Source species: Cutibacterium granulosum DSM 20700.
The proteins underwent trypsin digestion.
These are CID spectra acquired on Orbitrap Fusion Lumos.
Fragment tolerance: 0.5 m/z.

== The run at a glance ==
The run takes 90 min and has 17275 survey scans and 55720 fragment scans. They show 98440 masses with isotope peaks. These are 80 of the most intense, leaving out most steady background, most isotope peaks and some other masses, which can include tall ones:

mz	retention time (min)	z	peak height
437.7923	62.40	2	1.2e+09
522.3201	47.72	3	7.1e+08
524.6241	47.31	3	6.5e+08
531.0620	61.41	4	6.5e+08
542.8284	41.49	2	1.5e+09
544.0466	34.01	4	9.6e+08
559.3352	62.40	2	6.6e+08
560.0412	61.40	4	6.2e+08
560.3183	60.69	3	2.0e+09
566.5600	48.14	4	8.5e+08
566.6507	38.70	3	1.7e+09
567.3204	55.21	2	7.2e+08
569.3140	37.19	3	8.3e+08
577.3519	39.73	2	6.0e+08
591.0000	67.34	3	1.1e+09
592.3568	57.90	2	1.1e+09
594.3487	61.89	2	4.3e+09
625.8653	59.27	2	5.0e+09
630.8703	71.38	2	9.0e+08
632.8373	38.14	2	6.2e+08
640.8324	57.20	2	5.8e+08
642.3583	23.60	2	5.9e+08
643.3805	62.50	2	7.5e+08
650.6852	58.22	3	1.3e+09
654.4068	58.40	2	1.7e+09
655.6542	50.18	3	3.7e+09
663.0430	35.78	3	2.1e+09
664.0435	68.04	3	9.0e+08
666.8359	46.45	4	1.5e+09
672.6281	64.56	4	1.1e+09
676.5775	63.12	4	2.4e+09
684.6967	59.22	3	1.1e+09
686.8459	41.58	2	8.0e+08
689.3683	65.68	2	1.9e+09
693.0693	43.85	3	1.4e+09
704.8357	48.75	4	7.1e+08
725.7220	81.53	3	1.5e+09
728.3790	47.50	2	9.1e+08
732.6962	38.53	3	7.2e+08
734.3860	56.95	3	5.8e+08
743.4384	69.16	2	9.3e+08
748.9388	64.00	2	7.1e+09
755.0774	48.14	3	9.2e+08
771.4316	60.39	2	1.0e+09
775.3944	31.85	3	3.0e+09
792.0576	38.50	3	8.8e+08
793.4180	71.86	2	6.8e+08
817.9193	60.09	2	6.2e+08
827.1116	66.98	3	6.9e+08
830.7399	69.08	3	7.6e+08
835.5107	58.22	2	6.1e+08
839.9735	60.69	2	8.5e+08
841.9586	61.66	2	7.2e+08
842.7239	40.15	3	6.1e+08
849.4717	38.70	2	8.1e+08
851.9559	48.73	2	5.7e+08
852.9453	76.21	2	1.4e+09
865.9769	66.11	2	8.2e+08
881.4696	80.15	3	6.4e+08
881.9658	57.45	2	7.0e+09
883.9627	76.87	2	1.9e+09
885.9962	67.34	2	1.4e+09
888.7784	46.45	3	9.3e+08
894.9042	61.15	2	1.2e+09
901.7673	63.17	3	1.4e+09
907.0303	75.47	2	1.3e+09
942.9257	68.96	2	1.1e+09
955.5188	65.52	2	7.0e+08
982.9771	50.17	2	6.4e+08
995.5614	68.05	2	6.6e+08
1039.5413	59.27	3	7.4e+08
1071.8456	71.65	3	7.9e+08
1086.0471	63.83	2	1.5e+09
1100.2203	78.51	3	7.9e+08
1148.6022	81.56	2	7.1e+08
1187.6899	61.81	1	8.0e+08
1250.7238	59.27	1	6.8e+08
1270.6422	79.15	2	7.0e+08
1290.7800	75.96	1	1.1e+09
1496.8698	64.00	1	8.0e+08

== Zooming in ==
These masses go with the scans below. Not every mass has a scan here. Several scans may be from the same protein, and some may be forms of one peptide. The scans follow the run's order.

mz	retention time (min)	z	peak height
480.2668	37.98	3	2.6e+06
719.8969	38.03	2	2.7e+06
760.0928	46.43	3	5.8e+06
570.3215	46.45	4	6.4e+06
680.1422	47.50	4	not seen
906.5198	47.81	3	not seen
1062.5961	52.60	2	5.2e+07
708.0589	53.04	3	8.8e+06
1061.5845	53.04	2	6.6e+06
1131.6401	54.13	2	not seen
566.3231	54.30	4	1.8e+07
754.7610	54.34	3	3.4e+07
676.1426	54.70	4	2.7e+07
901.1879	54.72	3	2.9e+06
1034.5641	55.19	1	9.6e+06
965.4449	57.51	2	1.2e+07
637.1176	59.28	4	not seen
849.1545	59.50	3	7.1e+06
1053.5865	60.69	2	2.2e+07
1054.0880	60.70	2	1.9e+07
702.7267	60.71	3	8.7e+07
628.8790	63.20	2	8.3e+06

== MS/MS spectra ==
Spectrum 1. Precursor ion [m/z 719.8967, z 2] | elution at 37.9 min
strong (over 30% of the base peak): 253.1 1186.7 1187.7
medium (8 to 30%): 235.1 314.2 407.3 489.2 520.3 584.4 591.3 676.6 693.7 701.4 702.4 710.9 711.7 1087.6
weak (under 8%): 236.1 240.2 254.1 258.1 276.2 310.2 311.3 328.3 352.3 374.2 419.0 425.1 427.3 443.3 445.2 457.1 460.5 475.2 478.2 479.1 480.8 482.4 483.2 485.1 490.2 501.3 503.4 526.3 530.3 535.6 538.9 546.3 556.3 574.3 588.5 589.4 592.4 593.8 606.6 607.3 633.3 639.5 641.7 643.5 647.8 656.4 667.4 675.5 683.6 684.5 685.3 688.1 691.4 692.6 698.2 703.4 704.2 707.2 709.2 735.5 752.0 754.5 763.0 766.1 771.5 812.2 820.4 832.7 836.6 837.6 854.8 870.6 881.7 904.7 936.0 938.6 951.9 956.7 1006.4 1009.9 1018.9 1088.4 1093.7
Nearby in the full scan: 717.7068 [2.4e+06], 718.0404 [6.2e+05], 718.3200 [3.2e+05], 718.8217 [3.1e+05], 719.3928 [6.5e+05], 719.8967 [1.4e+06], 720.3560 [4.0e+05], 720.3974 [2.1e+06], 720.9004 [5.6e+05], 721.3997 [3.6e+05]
Fragment matches: 253.1 -> y2 +PH, 352.3 -> y3 +V, 683.6 -> b7, 754.5 -> b8 +A, 956.7 -> b10 +TT, 1087.6 -> b11 +M, 1186.7 -> b12 +V, 235.1 -> y2-H2O, 310.2 -> b3-NH3, 938.6 -> b10-H2O, 584.4 -> b6 or y5, 710.9 -> p-H2O(2+), 1088.4 -> b11 13C, 1187.7 -> b12 13C
Call: RLGASVVATTMVPH (99%)
From: DoxX family protein (H641_02078, U1FE81)

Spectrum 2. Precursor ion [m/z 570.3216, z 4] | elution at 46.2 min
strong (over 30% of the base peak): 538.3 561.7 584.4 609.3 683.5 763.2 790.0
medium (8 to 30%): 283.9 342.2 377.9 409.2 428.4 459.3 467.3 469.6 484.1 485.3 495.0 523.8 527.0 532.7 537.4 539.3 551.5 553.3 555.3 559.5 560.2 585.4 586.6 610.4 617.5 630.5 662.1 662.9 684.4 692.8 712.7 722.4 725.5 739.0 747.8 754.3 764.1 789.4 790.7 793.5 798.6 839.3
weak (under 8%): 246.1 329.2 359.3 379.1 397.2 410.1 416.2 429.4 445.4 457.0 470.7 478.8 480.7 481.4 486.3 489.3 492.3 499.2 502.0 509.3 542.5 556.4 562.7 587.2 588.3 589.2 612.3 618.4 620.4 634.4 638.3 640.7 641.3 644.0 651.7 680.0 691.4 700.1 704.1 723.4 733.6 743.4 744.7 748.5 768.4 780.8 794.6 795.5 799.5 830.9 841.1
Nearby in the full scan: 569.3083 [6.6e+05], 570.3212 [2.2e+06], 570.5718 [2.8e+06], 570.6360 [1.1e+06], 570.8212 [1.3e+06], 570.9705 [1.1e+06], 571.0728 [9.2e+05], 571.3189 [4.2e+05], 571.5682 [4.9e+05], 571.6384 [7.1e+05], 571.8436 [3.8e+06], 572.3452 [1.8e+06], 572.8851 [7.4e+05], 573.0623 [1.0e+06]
Fragment matches: 359.3 -> y3 +PDK, 559.5 -> y5 +SI, 630.5 -> y6 +A, 743.4 -> y7 +I, 662.1 -> y12(2+), 712.7 -> y13(2+) +T, 763.2 -> y14(2+) +T, 798.6 -> y15(2+) +A, 485.3 -> b5, 584.4 -> b6 +V, 683.5 -> b7 +V, 377.9 -> b8(2+) +A, 428.4 -> b9(2+) +T, 725.5 -> y7-H2O, 467.3 -> b5-H2O, 342.2 -> b7(2+) or y3-NH3, 486.3 -> b5 13C, 585.4 -> b6 13C, 684.4 -> b7 13C
Call: RLGASVVATTM[+15.9949]VPHVIASIPDK (99%)
From: DoxX family protein (H641_02078, U1FE81)

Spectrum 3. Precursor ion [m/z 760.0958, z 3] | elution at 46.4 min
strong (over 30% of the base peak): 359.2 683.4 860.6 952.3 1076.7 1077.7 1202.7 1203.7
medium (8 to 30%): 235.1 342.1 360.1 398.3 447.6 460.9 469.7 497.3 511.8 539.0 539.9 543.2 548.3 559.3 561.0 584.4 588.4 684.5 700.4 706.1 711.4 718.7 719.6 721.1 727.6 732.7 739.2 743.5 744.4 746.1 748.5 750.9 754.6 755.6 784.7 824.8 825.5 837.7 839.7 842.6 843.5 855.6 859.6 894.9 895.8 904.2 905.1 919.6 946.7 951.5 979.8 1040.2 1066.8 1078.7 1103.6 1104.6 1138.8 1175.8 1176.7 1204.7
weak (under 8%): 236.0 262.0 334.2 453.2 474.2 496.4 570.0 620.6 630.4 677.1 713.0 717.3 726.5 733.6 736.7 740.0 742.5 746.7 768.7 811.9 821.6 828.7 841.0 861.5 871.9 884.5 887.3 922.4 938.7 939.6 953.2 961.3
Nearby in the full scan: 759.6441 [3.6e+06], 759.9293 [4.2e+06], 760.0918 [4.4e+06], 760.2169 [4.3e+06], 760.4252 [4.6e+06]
The same neutral mass as scan 2, in a different charge state and at about the same time. Recurring here: scan 2's b6, b7, y3, y5, y6 and y7.
Fragment matches: 262.0 -> y2 +DK, 359.2 -> y3 +P, 559.3 -> y5 +SI, 630.4 -> y6 +A, 743.5 -> y7 +I, 842.6 -> y8 +V, 979.8 -> y9 +H, 1076.7 -> y10 +P, 539.0 -> y10(2+), 1175.8 -> y11 +V, 588.4 -> y11(2+), 398.3 -> b4, 584.4 -> b6 +SV, 683.4 -> b7 +V, 855.6 -> b9 +AT, 1103.6 -> b11 +TM[+15.9949], 1202.7 -> b12 +V, 768.7 -> b15(2+) +PHV, 860.6 -> b17(2+) +IA, 904.2 -> b18(2+) +S, 1066.8 -> b21(2+) +IPD, 939.6 -> b10-NH3, 360.1 -> y3 13C, 684.5 -> b7 13C, 744.4 -> y7 13C, 843.5 -> y8 13C, 1077.7 -> y10 13C, 1104.6 -> b11 13C, 1203.7 -> b12 13C
Call: RLGASVVATTM[+15.9949]VPHVIASIPDK (99%)
From: DoxX family protein (H641_02078, U1FE81)

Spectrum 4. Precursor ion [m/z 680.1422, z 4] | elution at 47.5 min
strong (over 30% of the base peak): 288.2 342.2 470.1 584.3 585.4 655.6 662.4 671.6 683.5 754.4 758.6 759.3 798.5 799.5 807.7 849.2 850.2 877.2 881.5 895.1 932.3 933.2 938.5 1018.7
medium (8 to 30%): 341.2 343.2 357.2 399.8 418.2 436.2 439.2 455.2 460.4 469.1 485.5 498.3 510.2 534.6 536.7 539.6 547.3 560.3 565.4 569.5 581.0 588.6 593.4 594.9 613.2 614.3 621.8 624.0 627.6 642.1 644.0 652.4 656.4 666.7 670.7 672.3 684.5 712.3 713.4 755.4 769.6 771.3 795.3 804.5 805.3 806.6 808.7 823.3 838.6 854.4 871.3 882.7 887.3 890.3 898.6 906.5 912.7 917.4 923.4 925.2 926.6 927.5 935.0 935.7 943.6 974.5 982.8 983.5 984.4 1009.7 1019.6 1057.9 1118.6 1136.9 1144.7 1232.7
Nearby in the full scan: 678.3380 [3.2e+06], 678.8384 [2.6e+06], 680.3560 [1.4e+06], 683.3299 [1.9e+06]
Compared with scan 3, this peptide measures about 439.27 Da heavier. The peaks in common include that scan's b6 and b7. Moved by the same mass, divided by the ion's charge: scan 3's y3 to 798.5 (y7 here), y10(2+) to 758.6 (y14(2+) here).
Fragment matches: 357.2 -> y3 +LPK, 798.5 -> y7, 758.6 -> y14(2+), 881.5 -> y16(2+) +M[+15.9949]V, 932.3 -> y17(2+) +T, 982.8 -> y18(2+) +T, 655.6 -> y18(3+), 584.3 -> b6, 683.5 -> b7 +V, 342.2 -> b7(2+), 754.4 -> b8 or b22(3+), 585.4 -> b6 13C, 684.5 -> b7 13C, 799.5 -> y7 13C
Call: RLGASVVATTM[+15.9949]VPHVIASIPDKTLPK (90%)
From: DoxX family protein (H641_02078, U1FE81)

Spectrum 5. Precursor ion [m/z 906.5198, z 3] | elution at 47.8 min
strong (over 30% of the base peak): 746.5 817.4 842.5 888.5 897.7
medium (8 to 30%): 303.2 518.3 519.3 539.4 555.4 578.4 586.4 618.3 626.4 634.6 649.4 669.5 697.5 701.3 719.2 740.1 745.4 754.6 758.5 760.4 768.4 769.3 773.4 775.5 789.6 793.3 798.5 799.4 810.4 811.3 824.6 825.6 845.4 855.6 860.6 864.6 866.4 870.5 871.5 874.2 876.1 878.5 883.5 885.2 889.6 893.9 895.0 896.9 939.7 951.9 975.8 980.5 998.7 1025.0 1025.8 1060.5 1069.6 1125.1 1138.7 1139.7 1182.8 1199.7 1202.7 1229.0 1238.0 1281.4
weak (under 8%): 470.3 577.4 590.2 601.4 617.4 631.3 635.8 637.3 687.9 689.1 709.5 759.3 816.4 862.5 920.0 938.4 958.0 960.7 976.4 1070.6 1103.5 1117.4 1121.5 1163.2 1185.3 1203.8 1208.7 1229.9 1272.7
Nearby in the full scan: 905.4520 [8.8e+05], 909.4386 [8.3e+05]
Relative to scan 3, the neutral mass is about 439.27 Da heavier. The peaks in common include that scan's b9, b11, b12 and b17(2+). Shifted by that mass, divided by the ion's charge: that scan's y3 to 798.5 (y7 here), y5 to 998.7 (y9 here), y6 to 1069.6 (y10 here), y7 to 1182.8 (y11 here), y10(2+) to 758.5 (y14(2+) here).
Fragment matches: 586.4 -> y5, 798.5 -> y7 +PD, 998.7 -> y9 +SI, 1069.6 -> y10 +A, 1182.8 -> y11 +I, 758.5 -> y14(2+) +PHV, 1117.4 -> y21(2+), 1281.4 -> y25(2+), 754.6 -> b8, 855.6 -> b9 +T, 1103.5 -> b11 +TM[+15.9949], 1202.7 -> b12 +V, 719.2 -> b14(2+) +PH, 860.6 -> b17(2+) +VIA, 960.7 -> b19(2+) +SI, 1238.0 -> b24(2+), 799.4 -> y7 13C, 1070.6 -> y10 13C, 1203.8 -> b12 13C
Call: RLGASVVATTM[+15.9949]VPHVIASIPDKTLPK (99%)
From: DoxX family protein (H641_02078, U1FE81)

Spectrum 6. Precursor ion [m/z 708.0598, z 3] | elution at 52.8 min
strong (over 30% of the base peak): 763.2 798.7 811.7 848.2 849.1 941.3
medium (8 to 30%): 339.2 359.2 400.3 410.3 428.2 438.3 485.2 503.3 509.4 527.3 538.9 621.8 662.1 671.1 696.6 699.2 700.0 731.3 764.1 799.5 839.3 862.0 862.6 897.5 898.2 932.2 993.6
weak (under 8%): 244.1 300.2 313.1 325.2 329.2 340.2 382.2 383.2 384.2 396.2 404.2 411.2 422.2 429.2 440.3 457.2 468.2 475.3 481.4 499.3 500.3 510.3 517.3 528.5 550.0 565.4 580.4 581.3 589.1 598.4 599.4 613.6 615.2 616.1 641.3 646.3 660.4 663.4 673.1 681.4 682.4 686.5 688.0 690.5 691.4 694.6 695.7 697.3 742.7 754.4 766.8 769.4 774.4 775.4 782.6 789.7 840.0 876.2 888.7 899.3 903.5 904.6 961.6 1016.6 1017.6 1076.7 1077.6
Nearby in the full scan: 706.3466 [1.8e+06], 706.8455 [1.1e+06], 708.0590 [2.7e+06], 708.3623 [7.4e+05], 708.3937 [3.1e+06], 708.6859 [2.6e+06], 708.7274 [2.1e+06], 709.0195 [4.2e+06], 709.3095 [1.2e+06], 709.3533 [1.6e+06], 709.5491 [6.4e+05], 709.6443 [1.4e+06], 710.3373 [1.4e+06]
Against scan 2, the neutral mass is about 156.10 Da lighter. The peaks in common include that scan's y3, y12(2+), y14(2+) and y15(2+). Moved by the same mass: scan 2's b5 to 329.2 (b4 here), b6 to 428.2 (b5 here), b7 to 527.3 (b6 here).
Fragment matches: 359.2 -> y3 +PDK, 1076.7 -> y10, 538.9 -> y10(2+), 662.1 -> y12(2+) +M[+15.9949]V, 763.2 -> y14(2+) +TT, 798.7 -> y15(2+) +A, 848.2 -> y16(2+) +V, 897.5 -> y17(2+) +V, 941.3 -> y18(2+) +S, 329.2 -> b4, 428.2 -> b5 +V, 527.3 -> b6 +V, 598.4 -> b7 +A, 932.2 -> y18-H2O(2+), 410.3 -> b5-H2O, 400.3 -> a5, 509.4 -> b6-H2O or y14(3+), 411.2 -> b5-H2O 13C, 429.2 -> b5 13C, 528.5 -> b6 13C, 599.4 -> b7 13C, 1077.6 -> y10 13C
Call: LGASVVATTM[+15.9949]VPHVIASIPDK (99%)
From: DoxX family protein (H641_02078, U1FE81)

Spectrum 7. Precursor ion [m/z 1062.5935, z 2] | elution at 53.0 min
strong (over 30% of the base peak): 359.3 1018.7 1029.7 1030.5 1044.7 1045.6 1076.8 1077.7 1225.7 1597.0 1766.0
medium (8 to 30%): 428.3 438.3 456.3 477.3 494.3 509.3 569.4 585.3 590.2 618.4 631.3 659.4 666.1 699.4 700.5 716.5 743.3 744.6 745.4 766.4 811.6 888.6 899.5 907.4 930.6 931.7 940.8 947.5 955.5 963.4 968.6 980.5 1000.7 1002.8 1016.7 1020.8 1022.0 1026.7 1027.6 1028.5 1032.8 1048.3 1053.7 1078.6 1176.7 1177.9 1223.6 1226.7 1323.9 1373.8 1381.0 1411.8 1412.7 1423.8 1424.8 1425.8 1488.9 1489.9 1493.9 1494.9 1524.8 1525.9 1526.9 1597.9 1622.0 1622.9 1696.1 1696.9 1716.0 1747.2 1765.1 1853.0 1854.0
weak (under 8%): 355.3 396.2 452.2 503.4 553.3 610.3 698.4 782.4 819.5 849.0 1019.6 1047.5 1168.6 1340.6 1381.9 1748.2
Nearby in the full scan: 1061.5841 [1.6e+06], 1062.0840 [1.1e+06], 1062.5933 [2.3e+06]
Fragment matches: 359.3 -> y3 +PDK, 743.3 -> y7, 1076.8 -> y10 +PHV, 1423.8 -> y13 +TM[+15.9949]V, 1524.8 -> y14 +T, 428.3 -> b5, 699.4 -> b8 +VAT, 947.5 -> b10 +TM[+15.9949], 509.3 -> b6-H2O, 782.4 -> b9-H2O
Call: LGASVVATTM[+15.9949]VPHVIASIPDK at M+2 (45%); else something unlisted (55%)
From: DoxX family protein (H641_02078, U1FE81), if the peptide is right

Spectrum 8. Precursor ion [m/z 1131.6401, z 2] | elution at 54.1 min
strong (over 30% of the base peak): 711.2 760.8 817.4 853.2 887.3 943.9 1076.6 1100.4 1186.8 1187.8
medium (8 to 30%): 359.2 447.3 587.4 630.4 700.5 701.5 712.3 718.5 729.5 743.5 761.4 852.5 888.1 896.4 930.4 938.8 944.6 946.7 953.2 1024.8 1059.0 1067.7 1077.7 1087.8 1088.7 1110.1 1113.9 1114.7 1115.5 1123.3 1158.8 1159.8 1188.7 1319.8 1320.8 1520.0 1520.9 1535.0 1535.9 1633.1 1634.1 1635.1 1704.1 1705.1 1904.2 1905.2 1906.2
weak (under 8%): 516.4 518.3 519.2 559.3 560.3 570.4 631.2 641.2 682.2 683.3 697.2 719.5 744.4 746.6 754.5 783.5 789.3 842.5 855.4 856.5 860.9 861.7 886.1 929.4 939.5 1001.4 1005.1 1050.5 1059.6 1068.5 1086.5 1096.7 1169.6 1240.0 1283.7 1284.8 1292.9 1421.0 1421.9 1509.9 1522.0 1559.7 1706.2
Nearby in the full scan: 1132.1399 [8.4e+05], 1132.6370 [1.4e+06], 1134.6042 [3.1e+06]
Relative to scan 2, this peptide measures about 15.99 Da lighter. Recurring here: scan 2's b7, y3, y5, y6 and y7.
Fragment matches: 359.2 -> y3 +PDK, 559.3 -> y5 +SI, 630.4 -> y6 +A, 743.5 -> y7 +I, 842.5 -> y8 +V, 1076.6 -> y10 +PH, 683.3 -> b7, 754.5 -> b8 +A, 855.4 -> b9 +T, 1087.8 -> b11 +TM, 1186.8 -> b12 +V, 1283.7 -> b13 +P, 1421.0 -> b14 +H, 711.2 -> b14(2+), 1520.0 -> b15 +V, 760.8 -> b15(2+), 1633.1 -> b16 +I, 817.4 -> b16(2+), 1704.1 -> b17 +A, 1904.2 -> b19 +SI, 939.5 -> b10-NH3, 1169.6 -> b12-NH3, 631.2 -> y6 13C, 744.4 -> y7 13C, 1077.7 -> y10 13C, 1088.7 -> b11 13C, 1187.8 -> b12 13C, 1520.9 -> b15 13C, 1634.1 -> b16 13C, 1705.1 -> b17 13C
Call: RLGASVVATTMVPHVIASIPDK (99%)
From: DoxX family protein (H641_02078, U1FE81)

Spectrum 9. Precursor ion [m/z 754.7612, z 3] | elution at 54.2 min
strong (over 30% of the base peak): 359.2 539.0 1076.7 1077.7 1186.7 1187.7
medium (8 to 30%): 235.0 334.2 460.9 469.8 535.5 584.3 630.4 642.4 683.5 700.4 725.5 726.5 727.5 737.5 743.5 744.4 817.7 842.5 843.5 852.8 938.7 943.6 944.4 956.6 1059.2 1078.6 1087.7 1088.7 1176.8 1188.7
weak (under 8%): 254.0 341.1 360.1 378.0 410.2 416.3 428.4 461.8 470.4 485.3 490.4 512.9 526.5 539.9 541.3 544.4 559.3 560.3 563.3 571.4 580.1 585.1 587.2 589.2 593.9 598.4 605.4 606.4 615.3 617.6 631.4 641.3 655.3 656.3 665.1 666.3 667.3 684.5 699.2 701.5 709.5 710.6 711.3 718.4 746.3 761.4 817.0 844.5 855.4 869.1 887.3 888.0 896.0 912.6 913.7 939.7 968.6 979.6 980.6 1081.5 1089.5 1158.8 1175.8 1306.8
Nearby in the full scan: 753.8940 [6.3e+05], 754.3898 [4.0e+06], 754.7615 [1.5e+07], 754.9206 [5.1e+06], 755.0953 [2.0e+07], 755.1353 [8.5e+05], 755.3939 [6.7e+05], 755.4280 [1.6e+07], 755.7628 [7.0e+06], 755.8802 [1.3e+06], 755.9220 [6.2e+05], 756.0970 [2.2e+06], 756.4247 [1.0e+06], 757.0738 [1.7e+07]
Same neutral mass as scan 8, at another charge and at about the same time. Shared peaks include scan 8's b12, b16(2+), y3, y5, y6, y7, y8 and y10.
Fragment matches: 359.2 -> y3 +PDK, 559.3 -> y5 +SI, 630.4 -> y6 +A, 743.5 -> y7 +I, 842.5 -> y8 +V, 979.6 -> y9 +H, 1076.7 -> y10 +P, 539.0 -> y10(2+), 1175.8 -> y11 +V, 1306.8 -> y12 +M, 968.6 -> y19(2+), 485.3 -> b5, 584.3 -> b6 +V, 683.5 -> b7 +V, 956.6 -> b10 +ATT, 1087.7 -> b11 +M, 544.4 -> b11(2+), 1186.7 -> b12 +V, 593.9 -> b12(2+), 642.4 -> b13(2+) +P, 817.0 -> b16(2+) +HVI, 852.8 -> b17(2+) +A, 725.5 -> y7-H2O, 737.5 -> b8-NH3, 938.7 -> b10-H2O, 535.5 -> b11-H2O(2+), 943.6 -> b19-H2O(2+), 726.5 -> a8 or y7-NH3, 360.1 -> y3 13C, 631.4 -> y6 13C, 684.5 -> b7 13C, 939.7 -> b10-H2O 13C, 1077.7 -> y10 13C, 1088.7 -> b11 13C
Call: RLGASVVATTMVPHVIASIPDK (99%)
From: DoxX family protein (H641_02078, U1FE81)

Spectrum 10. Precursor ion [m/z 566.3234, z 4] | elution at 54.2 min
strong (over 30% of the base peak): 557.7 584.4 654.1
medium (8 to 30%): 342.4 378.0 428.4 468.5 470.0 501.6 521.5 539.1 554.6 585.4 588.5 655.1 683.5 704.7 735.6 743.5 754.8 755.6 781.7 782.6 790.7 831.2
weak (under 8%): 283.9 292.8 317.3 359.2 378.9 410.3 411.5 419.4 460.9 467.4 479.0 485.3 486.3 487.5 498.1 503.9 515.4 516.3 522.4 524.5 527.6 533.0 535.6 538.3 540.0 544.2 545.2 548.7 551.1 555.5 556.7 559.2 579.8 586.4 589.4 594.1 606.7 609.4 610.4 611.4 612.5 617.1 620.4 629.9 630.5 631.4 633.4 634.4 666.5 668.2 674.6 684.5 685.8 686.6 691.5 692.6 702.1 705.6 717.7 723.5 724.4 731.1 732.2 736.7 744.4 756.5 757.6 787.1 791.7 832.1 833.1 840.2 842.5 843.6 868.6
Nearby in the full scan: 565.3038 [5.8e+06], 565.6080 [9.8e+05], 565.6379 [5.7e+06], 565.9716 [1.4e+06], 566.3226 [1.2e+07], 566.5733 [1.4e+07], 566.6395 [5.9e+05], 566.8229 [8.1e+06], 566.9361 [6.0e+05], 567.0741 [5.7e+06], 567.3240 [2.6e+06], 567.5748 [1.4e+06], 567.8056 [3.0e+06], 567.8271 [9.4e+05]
Same neutral mass as scan 8, at another charge and at about the same time. The peaks in common include scan 8's b7, y3, y6, y7 and y8.
Fragment matches: 359.2 -> y3 +PDK, 630.5 -> y6 +ASI, 743.5 -> y7 +I, 842.5 -> y8 +V, 588.5 -> y11(2+) +VPH, 654.1 -> y12(2+) +M, 704.7 -> y13(2+) +T, 754.8 -> y14(2+) +T, 790.7 -> y15(2+) +A, 485.3 -> b5, 584.4 -> b6 +V, 683.5 -> b7 +V, 342.4 -> b7(2+), 378.0 -> b8(2+) +A, 428.4 -> b9(2+) +T, 781.7 -> y15-H2O(2+), 831.2 -> y16-H2O(2+), 470.0 -> y13(3+) or b10-H2O(2+), 539.1 -> y10(2+) or b16-H2O(3+), 486.3 -> b5 13C, 585.4 -> b6 13C, 631.4 -> y6 13C, 684.5 -> b7 13C, 744.4 -> y7 13C
Call: RLGASVVATTMVPHVIASIPDK (99%)
From: DoxX family protein (H641_02078, U1FE81)

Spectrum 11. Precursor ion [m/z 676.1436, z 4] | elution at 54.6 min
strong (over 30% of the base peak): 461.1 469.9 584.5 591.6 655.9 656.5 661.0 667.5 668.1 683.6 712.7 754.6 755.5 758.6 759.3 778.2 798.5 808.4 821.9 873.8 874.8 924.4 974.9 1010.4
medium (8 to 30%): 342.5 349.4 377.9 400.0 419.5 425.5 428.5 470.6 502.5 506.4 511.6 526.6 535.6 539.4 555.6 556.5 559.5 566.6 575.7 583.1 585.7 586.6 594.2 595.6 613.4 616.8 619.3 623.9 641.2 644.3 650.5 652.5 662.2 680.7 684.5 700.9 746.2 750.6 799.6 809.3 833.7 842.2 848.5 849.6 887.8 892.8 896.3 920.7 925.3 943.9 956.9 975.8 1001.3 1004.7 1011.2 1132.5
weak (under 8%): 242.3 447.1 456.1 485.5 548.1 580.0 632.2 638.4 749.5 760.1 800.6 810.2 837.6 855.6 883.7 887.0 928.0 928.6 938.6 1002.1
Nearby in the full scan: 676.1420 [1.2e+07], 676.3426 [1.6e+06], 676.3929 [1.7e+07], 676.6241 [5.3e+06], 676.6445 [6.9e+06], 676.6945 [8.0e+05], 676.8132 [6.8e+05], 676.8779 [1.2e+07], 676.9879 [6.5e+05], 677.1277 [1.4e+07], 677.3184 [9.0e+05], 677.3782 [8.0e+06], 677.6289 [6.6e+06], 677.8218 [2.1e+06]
Compared with scan 5, the neutral mass is about 15.99 Da lighter. The peaks in common include scan 5's b8, b9, y7 and y14(2+).
Fragment matches: 798.5 -> y7, 400.0 -> y7(2+), 758.6 -> y14(2+), 506.4 -> y14(3+), 808.4 -> y15(2+) +V, 873.8 -> y16(2+) +M, 924.4 -> y17(2+) +T, 974.9 -> y18(2+) +T, 1010.4 -> y19(2+) +A, 485.5 -> b5, 584.5 -> b6 +V, 683.6 -> b7 +V, 342.5 -> b7(2+), 754.6 -> b8 +A, 377.9 -> b8(2+), 855.6 -> b9 +T, 428.5 -> b9(2+), 956.9 -> b10 +T, 594.2 -> b12(2+) +MV, 896.3 -> b18(2+), 837.6 -> b9-H2O, 938.6 -> b10-H2O, 242.3 -> a2, 928.6 -> a10, 535.6 -> y10(2+) or b11-H2O(2+), 1001.3 -> b20(2+) or y19-H2O(2+), 585.7 -> b6 13C, 684.5 -> b7 13C, 799.6 -> y7 13C
Call: RLGASVVATTMVPHVIASIPDKTLPK (99%)
From: DoxX family protein (H641_02078, U1FE81)

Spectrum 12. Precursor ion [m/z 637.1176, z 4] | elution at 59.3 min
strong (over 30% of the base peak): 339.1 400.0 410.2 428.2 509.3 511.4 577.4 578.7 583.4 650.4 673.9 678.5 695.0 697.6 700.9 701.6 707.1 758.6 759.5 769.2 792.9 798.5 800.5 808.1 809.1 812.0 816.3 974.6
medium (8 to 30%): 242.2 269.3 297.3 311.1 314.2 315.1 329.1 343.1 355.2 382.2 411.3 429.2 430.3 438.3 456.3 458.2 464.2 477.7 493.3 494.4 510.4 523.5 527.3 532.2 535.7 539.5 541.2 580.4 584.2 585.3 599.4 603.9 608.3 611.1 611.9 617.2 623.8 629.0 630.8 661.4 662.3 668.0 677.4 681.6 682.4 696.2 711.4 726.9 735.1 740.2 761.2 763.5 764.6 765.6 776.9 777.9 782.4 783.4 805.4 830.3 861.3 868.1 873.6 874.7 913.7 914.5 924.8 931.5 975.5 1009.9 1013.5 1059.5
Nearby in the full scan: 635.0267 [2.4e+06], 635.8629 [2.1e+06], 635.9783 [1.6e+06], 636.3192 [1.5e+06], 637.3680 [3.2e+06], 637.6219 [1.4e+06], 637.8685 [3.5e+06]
Compared with scan 11, this peptide measures about 156.10 Da lighter. Shared peaks include that scan's y7, y7(2+), y14(2+), y15(2+), y16(2+) and y18(2+). Moved by the same mass: that scan's b5 to 329.1 (b4 here), b7 to 527.3 (b6 here), b10 to 800.5 (b9 here).
Fragment matches: 458.2 -> y4, 701.6 -> y6 +DK, 798.5 -> y7 +P, 400.0 -> y7(2+), 758.6 -> y14(2+), 808.1 -> y15(2+) +V, 873.6 -> y16(2+) +M, 974.6 -> y18(2+) +TT, 650.4 -> y18(3+), 707.1 -> y20(3+) +VA, 769.2 -> y22(3+) +SV, 242.2 -> b3 +LGA, 329.1 -> b4 +S, 527.3 -> b6 +VV, 800.5 -> b9 +ATT, 931.5 -> b10 +M, 580.4 -> b7-H2O, 782.4 -> b9-H2O, 428.2 -> b5 or y12(3+)
Call: LGASVVATTMVPHVIASIPDKTLPK (99%)
From: DoxX family protein (H641_02078, U1FE81)

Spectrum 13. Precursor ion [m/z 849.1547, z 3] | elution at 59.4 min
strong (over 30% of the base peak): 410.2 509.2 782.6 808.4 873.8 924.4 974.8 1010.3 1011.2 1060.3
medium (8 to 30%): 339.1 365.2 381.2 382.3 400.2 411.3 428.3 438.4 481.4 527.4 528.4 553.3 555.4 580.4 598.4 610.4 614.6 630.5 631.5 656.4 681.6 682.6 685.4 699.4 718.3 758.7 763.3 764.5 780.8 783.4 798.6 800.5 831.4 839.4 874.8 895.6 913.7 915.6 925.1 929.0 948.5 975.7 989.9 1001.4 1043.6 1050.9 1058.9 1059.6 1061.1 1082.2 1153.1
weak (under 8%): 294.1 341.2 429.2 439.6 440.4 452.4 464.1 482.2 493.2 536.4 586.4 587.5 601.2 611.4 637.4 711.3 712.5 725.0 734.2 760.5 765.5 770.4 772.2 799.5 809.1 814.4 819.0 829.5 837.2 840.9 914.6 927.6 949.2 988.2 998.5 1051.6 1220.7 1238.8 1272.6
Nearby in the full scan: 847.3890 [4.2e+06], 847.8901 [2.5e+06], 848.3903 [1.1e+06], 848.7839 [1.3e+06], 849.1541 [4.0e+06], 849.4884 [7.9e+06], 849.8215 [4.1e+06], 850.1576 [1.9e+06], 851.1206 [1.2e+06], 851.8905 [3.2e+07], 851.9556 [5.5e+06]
The same neutral mass as scan 12, in a different charge state and at about the same time. Recurring here: scan 12's b6, b9, y7, y14(2+), y15(2+), y16(2+) and y18(2+).
Fragment matches: 586.4 -> y5, 798.6 -> y7 +PD, 758.7 -> y14(2+), 808.4 -> y15(2+) +V, 873.8 -> y16(2+) +M, 924.4 -> y17(2+) +T, 974.8 -> y18(2+) +T, 1010.3 -> y19(2+) +A, 1059.6 -> y20(2+) +V, 1153.1 -> y22(2+) +SV, 428.3 -> b5, 527.4 -> b6 +V, 598.4 -> b7 +A, 699.4 -> b8 +T, 800.5 -> b9 +T, 682.6 -> b14(2+), 410.2 -> b5-H2O, 509.2 -> b6-H2O, 580.4 -> b7-H2O, 681.6 -> b8-H2O, 782.6 -> b9-H2O, 555.4 -> b12-H2O(2+), 411.3 -> b5-H2O 13C, 429.2 -> b5 13C, 528.4 -> b6 13C, 799.5 -> y7 13C
Call: LGASVVATTMVPHVIASIPDKTLPK (99%)
From: DoxX family protein (H641_02078, U1FE81)

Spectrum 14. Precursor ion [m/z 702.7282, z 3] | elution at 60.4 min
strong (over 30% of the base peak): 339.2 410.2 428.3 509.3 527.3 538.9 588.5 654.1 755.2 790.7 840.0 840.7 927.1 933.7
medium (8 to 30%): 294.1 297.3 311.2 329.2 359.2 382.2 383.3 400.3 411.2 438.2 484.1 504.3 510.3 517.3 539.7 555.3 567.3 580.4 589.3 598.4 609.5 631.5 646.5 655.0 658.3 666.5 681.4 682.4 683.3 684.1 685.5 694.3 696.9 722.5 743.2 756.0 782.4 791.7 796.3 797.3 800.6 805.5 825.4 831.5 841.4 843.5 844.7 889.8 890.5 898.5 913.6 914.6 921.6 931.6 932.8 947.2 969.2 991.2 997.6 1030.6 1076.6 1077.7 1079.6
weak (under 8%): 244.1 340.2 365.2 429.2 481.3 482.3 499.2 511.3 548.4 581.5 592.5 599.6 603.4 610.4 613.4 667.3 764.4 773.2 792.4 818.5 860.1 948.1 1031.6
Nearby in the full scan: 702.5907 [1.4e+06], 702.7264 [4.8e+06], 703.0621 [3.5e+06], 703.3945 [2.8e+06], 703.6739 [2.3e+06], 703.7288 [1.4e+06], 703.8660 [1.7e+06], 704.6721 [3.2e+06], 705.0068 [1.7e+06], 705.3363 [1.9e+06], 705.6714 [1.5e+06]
Compared with scan 6, the neutral mass is about 15.99 Da lighter. Shared peaks include that scan's b4, b5, b6, b7, y3, y10 and y10(2+). Shifted by that mass, divided by the ion's charge: scan 6's y12(2+) to 654.1, y14(2+) to 755.2, y15(2+) to 790.7, y16(2+) to 840.0, y17(2+) to 889.8.
Fragment matches: 359.2 -> y3 +PDK, 1076.6 -> y10, 538.9 -> y10(2+), 588.5 -> y11(2+) +V, 654.1 -> y12(2+) +M, 755.2 -> y14(2+) +TT, 790.7 -> y15(2+) +A, 840.0 -> y16(2+) +V, 889.8 -> y17(2+) +V, 329.2 -> b4, 428.3 -> b5 +V, 527.3 -> b6 +V, 598.4 -> b7 +A, 800.6 -> b9 +TT, 931.6 -> b10 +M, 1030.6 -> b11 +V, 244.1 -> y2-H2O, 613.4 -> y6-NH3, 410.2 -> b5-H2O, 580.4 -> b7-H2O, 681.4 -> b8-H2O, 913.6 -> b10-H2O, 400.3 -> a5, 696.9 -> p-H2O(3+), 411.2 -> b5-H2O 13C, 429.2 -> b5 13C, 599.6 -> b7 13C, 914.6 -> b10-H2O 13C, 1031.6 -> b11 13C, 1077.7 -> y10 13C
Call: LGASVVATTMVPHVIASIPDK (99%)
From: DoxX family protein (H641_02078, U1FE81)

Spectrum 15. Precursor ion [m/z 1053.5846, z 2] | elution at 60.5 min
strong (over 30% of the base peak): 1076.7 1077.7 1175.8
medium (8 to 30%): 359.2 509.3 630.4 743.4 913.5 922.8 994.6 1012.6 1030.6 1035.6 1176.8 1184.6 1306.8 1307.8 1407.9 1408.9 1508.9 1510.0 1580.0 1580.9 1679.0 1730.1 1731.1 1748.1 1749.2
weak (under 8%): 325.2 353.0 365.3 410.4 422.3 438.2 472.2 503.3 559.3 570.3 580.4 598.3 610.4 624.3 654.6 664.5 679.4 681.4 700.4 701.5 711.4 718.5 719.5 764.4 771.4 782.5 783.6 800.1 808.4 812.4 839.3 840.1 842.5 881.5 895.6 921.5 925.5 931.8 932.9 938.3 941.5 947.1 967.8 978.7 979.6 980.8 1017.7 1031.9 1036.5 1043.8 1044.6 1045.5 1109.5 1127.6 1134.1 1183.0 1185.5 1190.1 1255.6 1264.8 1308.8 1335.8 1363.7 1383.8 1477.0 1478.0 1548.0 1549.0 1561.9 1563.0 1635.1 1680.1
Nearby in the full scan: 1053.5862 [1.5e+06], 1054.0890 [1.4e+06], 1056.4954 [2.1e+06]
Same neutral mass as scan 14, in a different charge state and at about the same time. The peaks in common include that scan's b11, y3, y10 and y16(2+).
Fragment matches: 359.2 -> y3 +PDK, 559.3 -> y5 +SI, 630.4 -> y6 +A, 743.4 -> y7 +I, 842.5 -> y8 +V, 1076.7 -> y10 +PH, 1175.8 -> y11 +V, 1306.8 -> y12 +M, 1407.9 -> y13 +T, 1508.9 -> y14 +T, 1580.0 -> y15 +A, 1679.0 -> y16 +V, 840.1 -> y16(2+), 1030.6 -> b11, 1264.8 -> b13 +PH, 1363.7 -> b14 +V, 1477.0 -> b15 +I, 1548.0 -> b16 +A, 1635.1 -> b17 +S, 1748.1 -> b18 +I, 1561.9 -> y15-H2O, 410.4 -> b5-H2O, 509.3 -> b6-H2O, 580.4 -> b7-H2O, 782.5 -> b9-H2O, 913.5 -> b10-H2O, 1012.6 -> b11-H2O, 1730.1 -> b18-H2O, 1335.8 -> a14, 783.6 -> b9-H2O 13C, 1077.7 -> y10 13C, 1176.8 -> y11 13C, 1307.8 -> y12 13C, 1408.9 -> y13 13C, 1478.0 -> b15 13C, 1510.0 -> y14 13C, 1549.0 -> b16 13C, 1580.9 -> y15 13C, 1680.1 -> y16 13C, 1731.1 -> b18-H2O 13C, 1749.2 -> b18 13C
Call: LGASVVATTMVPHVIASIPDK (99%)
From: DoxX family protein (H641_02078, U1FE81)

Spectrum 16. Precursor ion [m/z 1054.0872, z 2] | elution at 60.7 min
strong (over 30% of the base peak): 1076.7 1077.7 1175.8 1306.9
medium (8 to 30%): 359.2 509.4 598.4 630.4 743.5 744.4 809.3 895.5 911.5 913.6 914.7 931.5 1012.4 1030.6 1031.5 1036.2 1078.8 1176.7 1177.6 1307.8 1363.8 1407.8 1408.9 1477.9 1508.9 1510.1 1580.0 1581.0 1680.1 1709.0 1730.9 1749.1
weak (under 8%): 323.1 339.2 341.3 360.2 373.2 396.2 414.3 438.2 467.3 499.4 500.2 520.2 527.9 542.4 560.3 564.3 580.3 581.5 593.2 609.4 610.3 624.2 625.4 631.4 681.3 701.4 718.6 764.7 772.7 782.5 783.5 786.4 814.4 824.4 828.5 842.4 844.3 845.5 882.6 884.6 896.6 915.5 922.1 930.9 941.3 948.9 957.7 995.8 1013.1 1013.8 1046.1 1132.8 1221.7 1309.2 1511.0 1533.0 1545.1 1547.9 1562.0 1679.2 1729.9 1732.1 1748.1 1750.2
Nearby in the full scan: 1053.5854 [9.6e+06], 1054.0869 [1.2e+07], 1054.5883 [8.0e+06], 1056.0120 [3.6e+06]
Fragment matches: 359.2 -> y3 +PDK, 630.4 -> y6 +ASI, 743.5 -> y7 +I, 842.4 -> y8 +V, 1076.7 -> y10 +PH, 1175.8 -> y11 +V, 1306.9 -> y12 +M, 1407.8 -> y13 +T, 1508.9 -> y14 +T, 1580.0 -> y15 +A, 598.4 -> b7, 931.5 -> b10 +TTM, 1030.6 -> b11 +V, 1363.8 -> b14 +PHV, 1547.9 -> b16 +IA, 1748.1 -> b18 +SI, 341.3 -> y3-H2O, 542.4 -> y5-NH3, 1562.0 -> y15-H2O, 509.4 -> b6-H2O, 782.5 -> b9-H2O, 913.6 -> b10-H2O, 1729.9 -> b18-H2O, 499.4 -> a6, 360.2 -> y3 13C, 631.4 -> y6 13C, 744.4 -> y7 13C, 914.7 -> b10-H2O 13C, 1077.7 -> y10 13C, 1176.7 -> y11 13C, 1307.8 -> y12 13C, 1510.1 -> y14 13C
Call: LGASVVATTMVPHVIASIPDK at M+1 (99%)
From: DoxX family protein (H641_02078, U1FE81)

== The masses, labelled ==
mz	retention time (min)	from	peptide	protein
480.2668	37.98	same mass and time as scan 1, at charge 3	RLGASVVATTMVPH	DoxX family protein (U1FE81)
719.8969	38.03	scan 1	RLGASVVATTMVPH	DoxX family protein (U1FE81)
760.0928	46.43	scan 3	RLGASVVATTM[+15.9949]VPHVIASIPDK	DoxX family protein (U1FE81)
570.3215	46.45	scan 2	RLGASVVATTM[+15.9949]VPHVIASIPDK	DoxX family protein (U1FE81)
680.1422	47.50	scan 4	RLGASVVATTM[+15.9949]VPHVIASIPDKTLPK	DoxX family protein (U1FE81)
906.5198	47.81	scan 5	RLGASVVATTM[+15.9949]VPHVIASIPDKTLPK	DoxX family protein (U1FE81)
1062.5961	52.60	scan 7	LGASVVATTM[+15.9949]VPHVIASIPDK at M+2 (only a guess)	DoxX family protein (U1FE81), if the peptide is right
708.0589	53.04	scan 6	LGASVVATTM[+15.9949]VPHVIASIPDK	DoxX family protein (U1FE81)
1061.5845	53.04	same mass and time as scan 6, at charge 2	LGASVVATTM[+15.9949]VPHVIASIPDK	DoxX family protein (U1FE81)
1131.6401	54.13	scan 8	RLGASVVATTMVPHVIASIPDK	DoxX family protein (U1FE81)
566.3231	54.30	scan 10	RLGASVVATTMVPHVIASIPDK	DoxX family protein (U1FE81)
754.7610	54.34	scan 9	RLGASVVATTMVPHVIASIPDK	DoxX family protein (U1FE81)
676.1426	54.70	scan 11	RLGASVVATTMVPHVIASIPDKTLPK	DoxX family protein (U1FE81)
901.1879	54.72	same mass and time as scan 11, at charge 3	RLGASVVATTMVPHVIASIPDKTLPK	DoxX family protein (U1FE81)
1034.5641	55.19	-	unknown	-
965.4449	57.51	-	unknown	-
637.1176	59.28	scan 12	LGASVVATTMVPHVIASIPDKTLPK	DoxX family protein (U1FE81)
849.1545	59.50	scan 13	LGASVVATTMVPHVIASIPDKTLPK	DoxX family protein (U1FE81)
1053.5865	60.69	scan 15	LGASVVATTMVPHVIASIPDK	DoxX family protein (U1FE81)
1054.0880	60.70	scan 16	LGASVVATTMVPHVIASIPDK at M+1	DoxX family protein (U1FE81)
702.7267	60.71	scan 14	LGASVVATTMVPHVIASIPDK	DoxX family protein (U1FE81)
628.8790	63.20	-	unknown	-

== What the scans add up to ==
- Scans 1, 2, 3, 4, 5, 6, 8, 9, 10, 11, 12, 13, 14, 15 and 16: 5 peptides of DoxX family protein (H641_02078, U1FE81). These scans cover residues 85-110 of its 202 residues. Scan 7 may belong here too.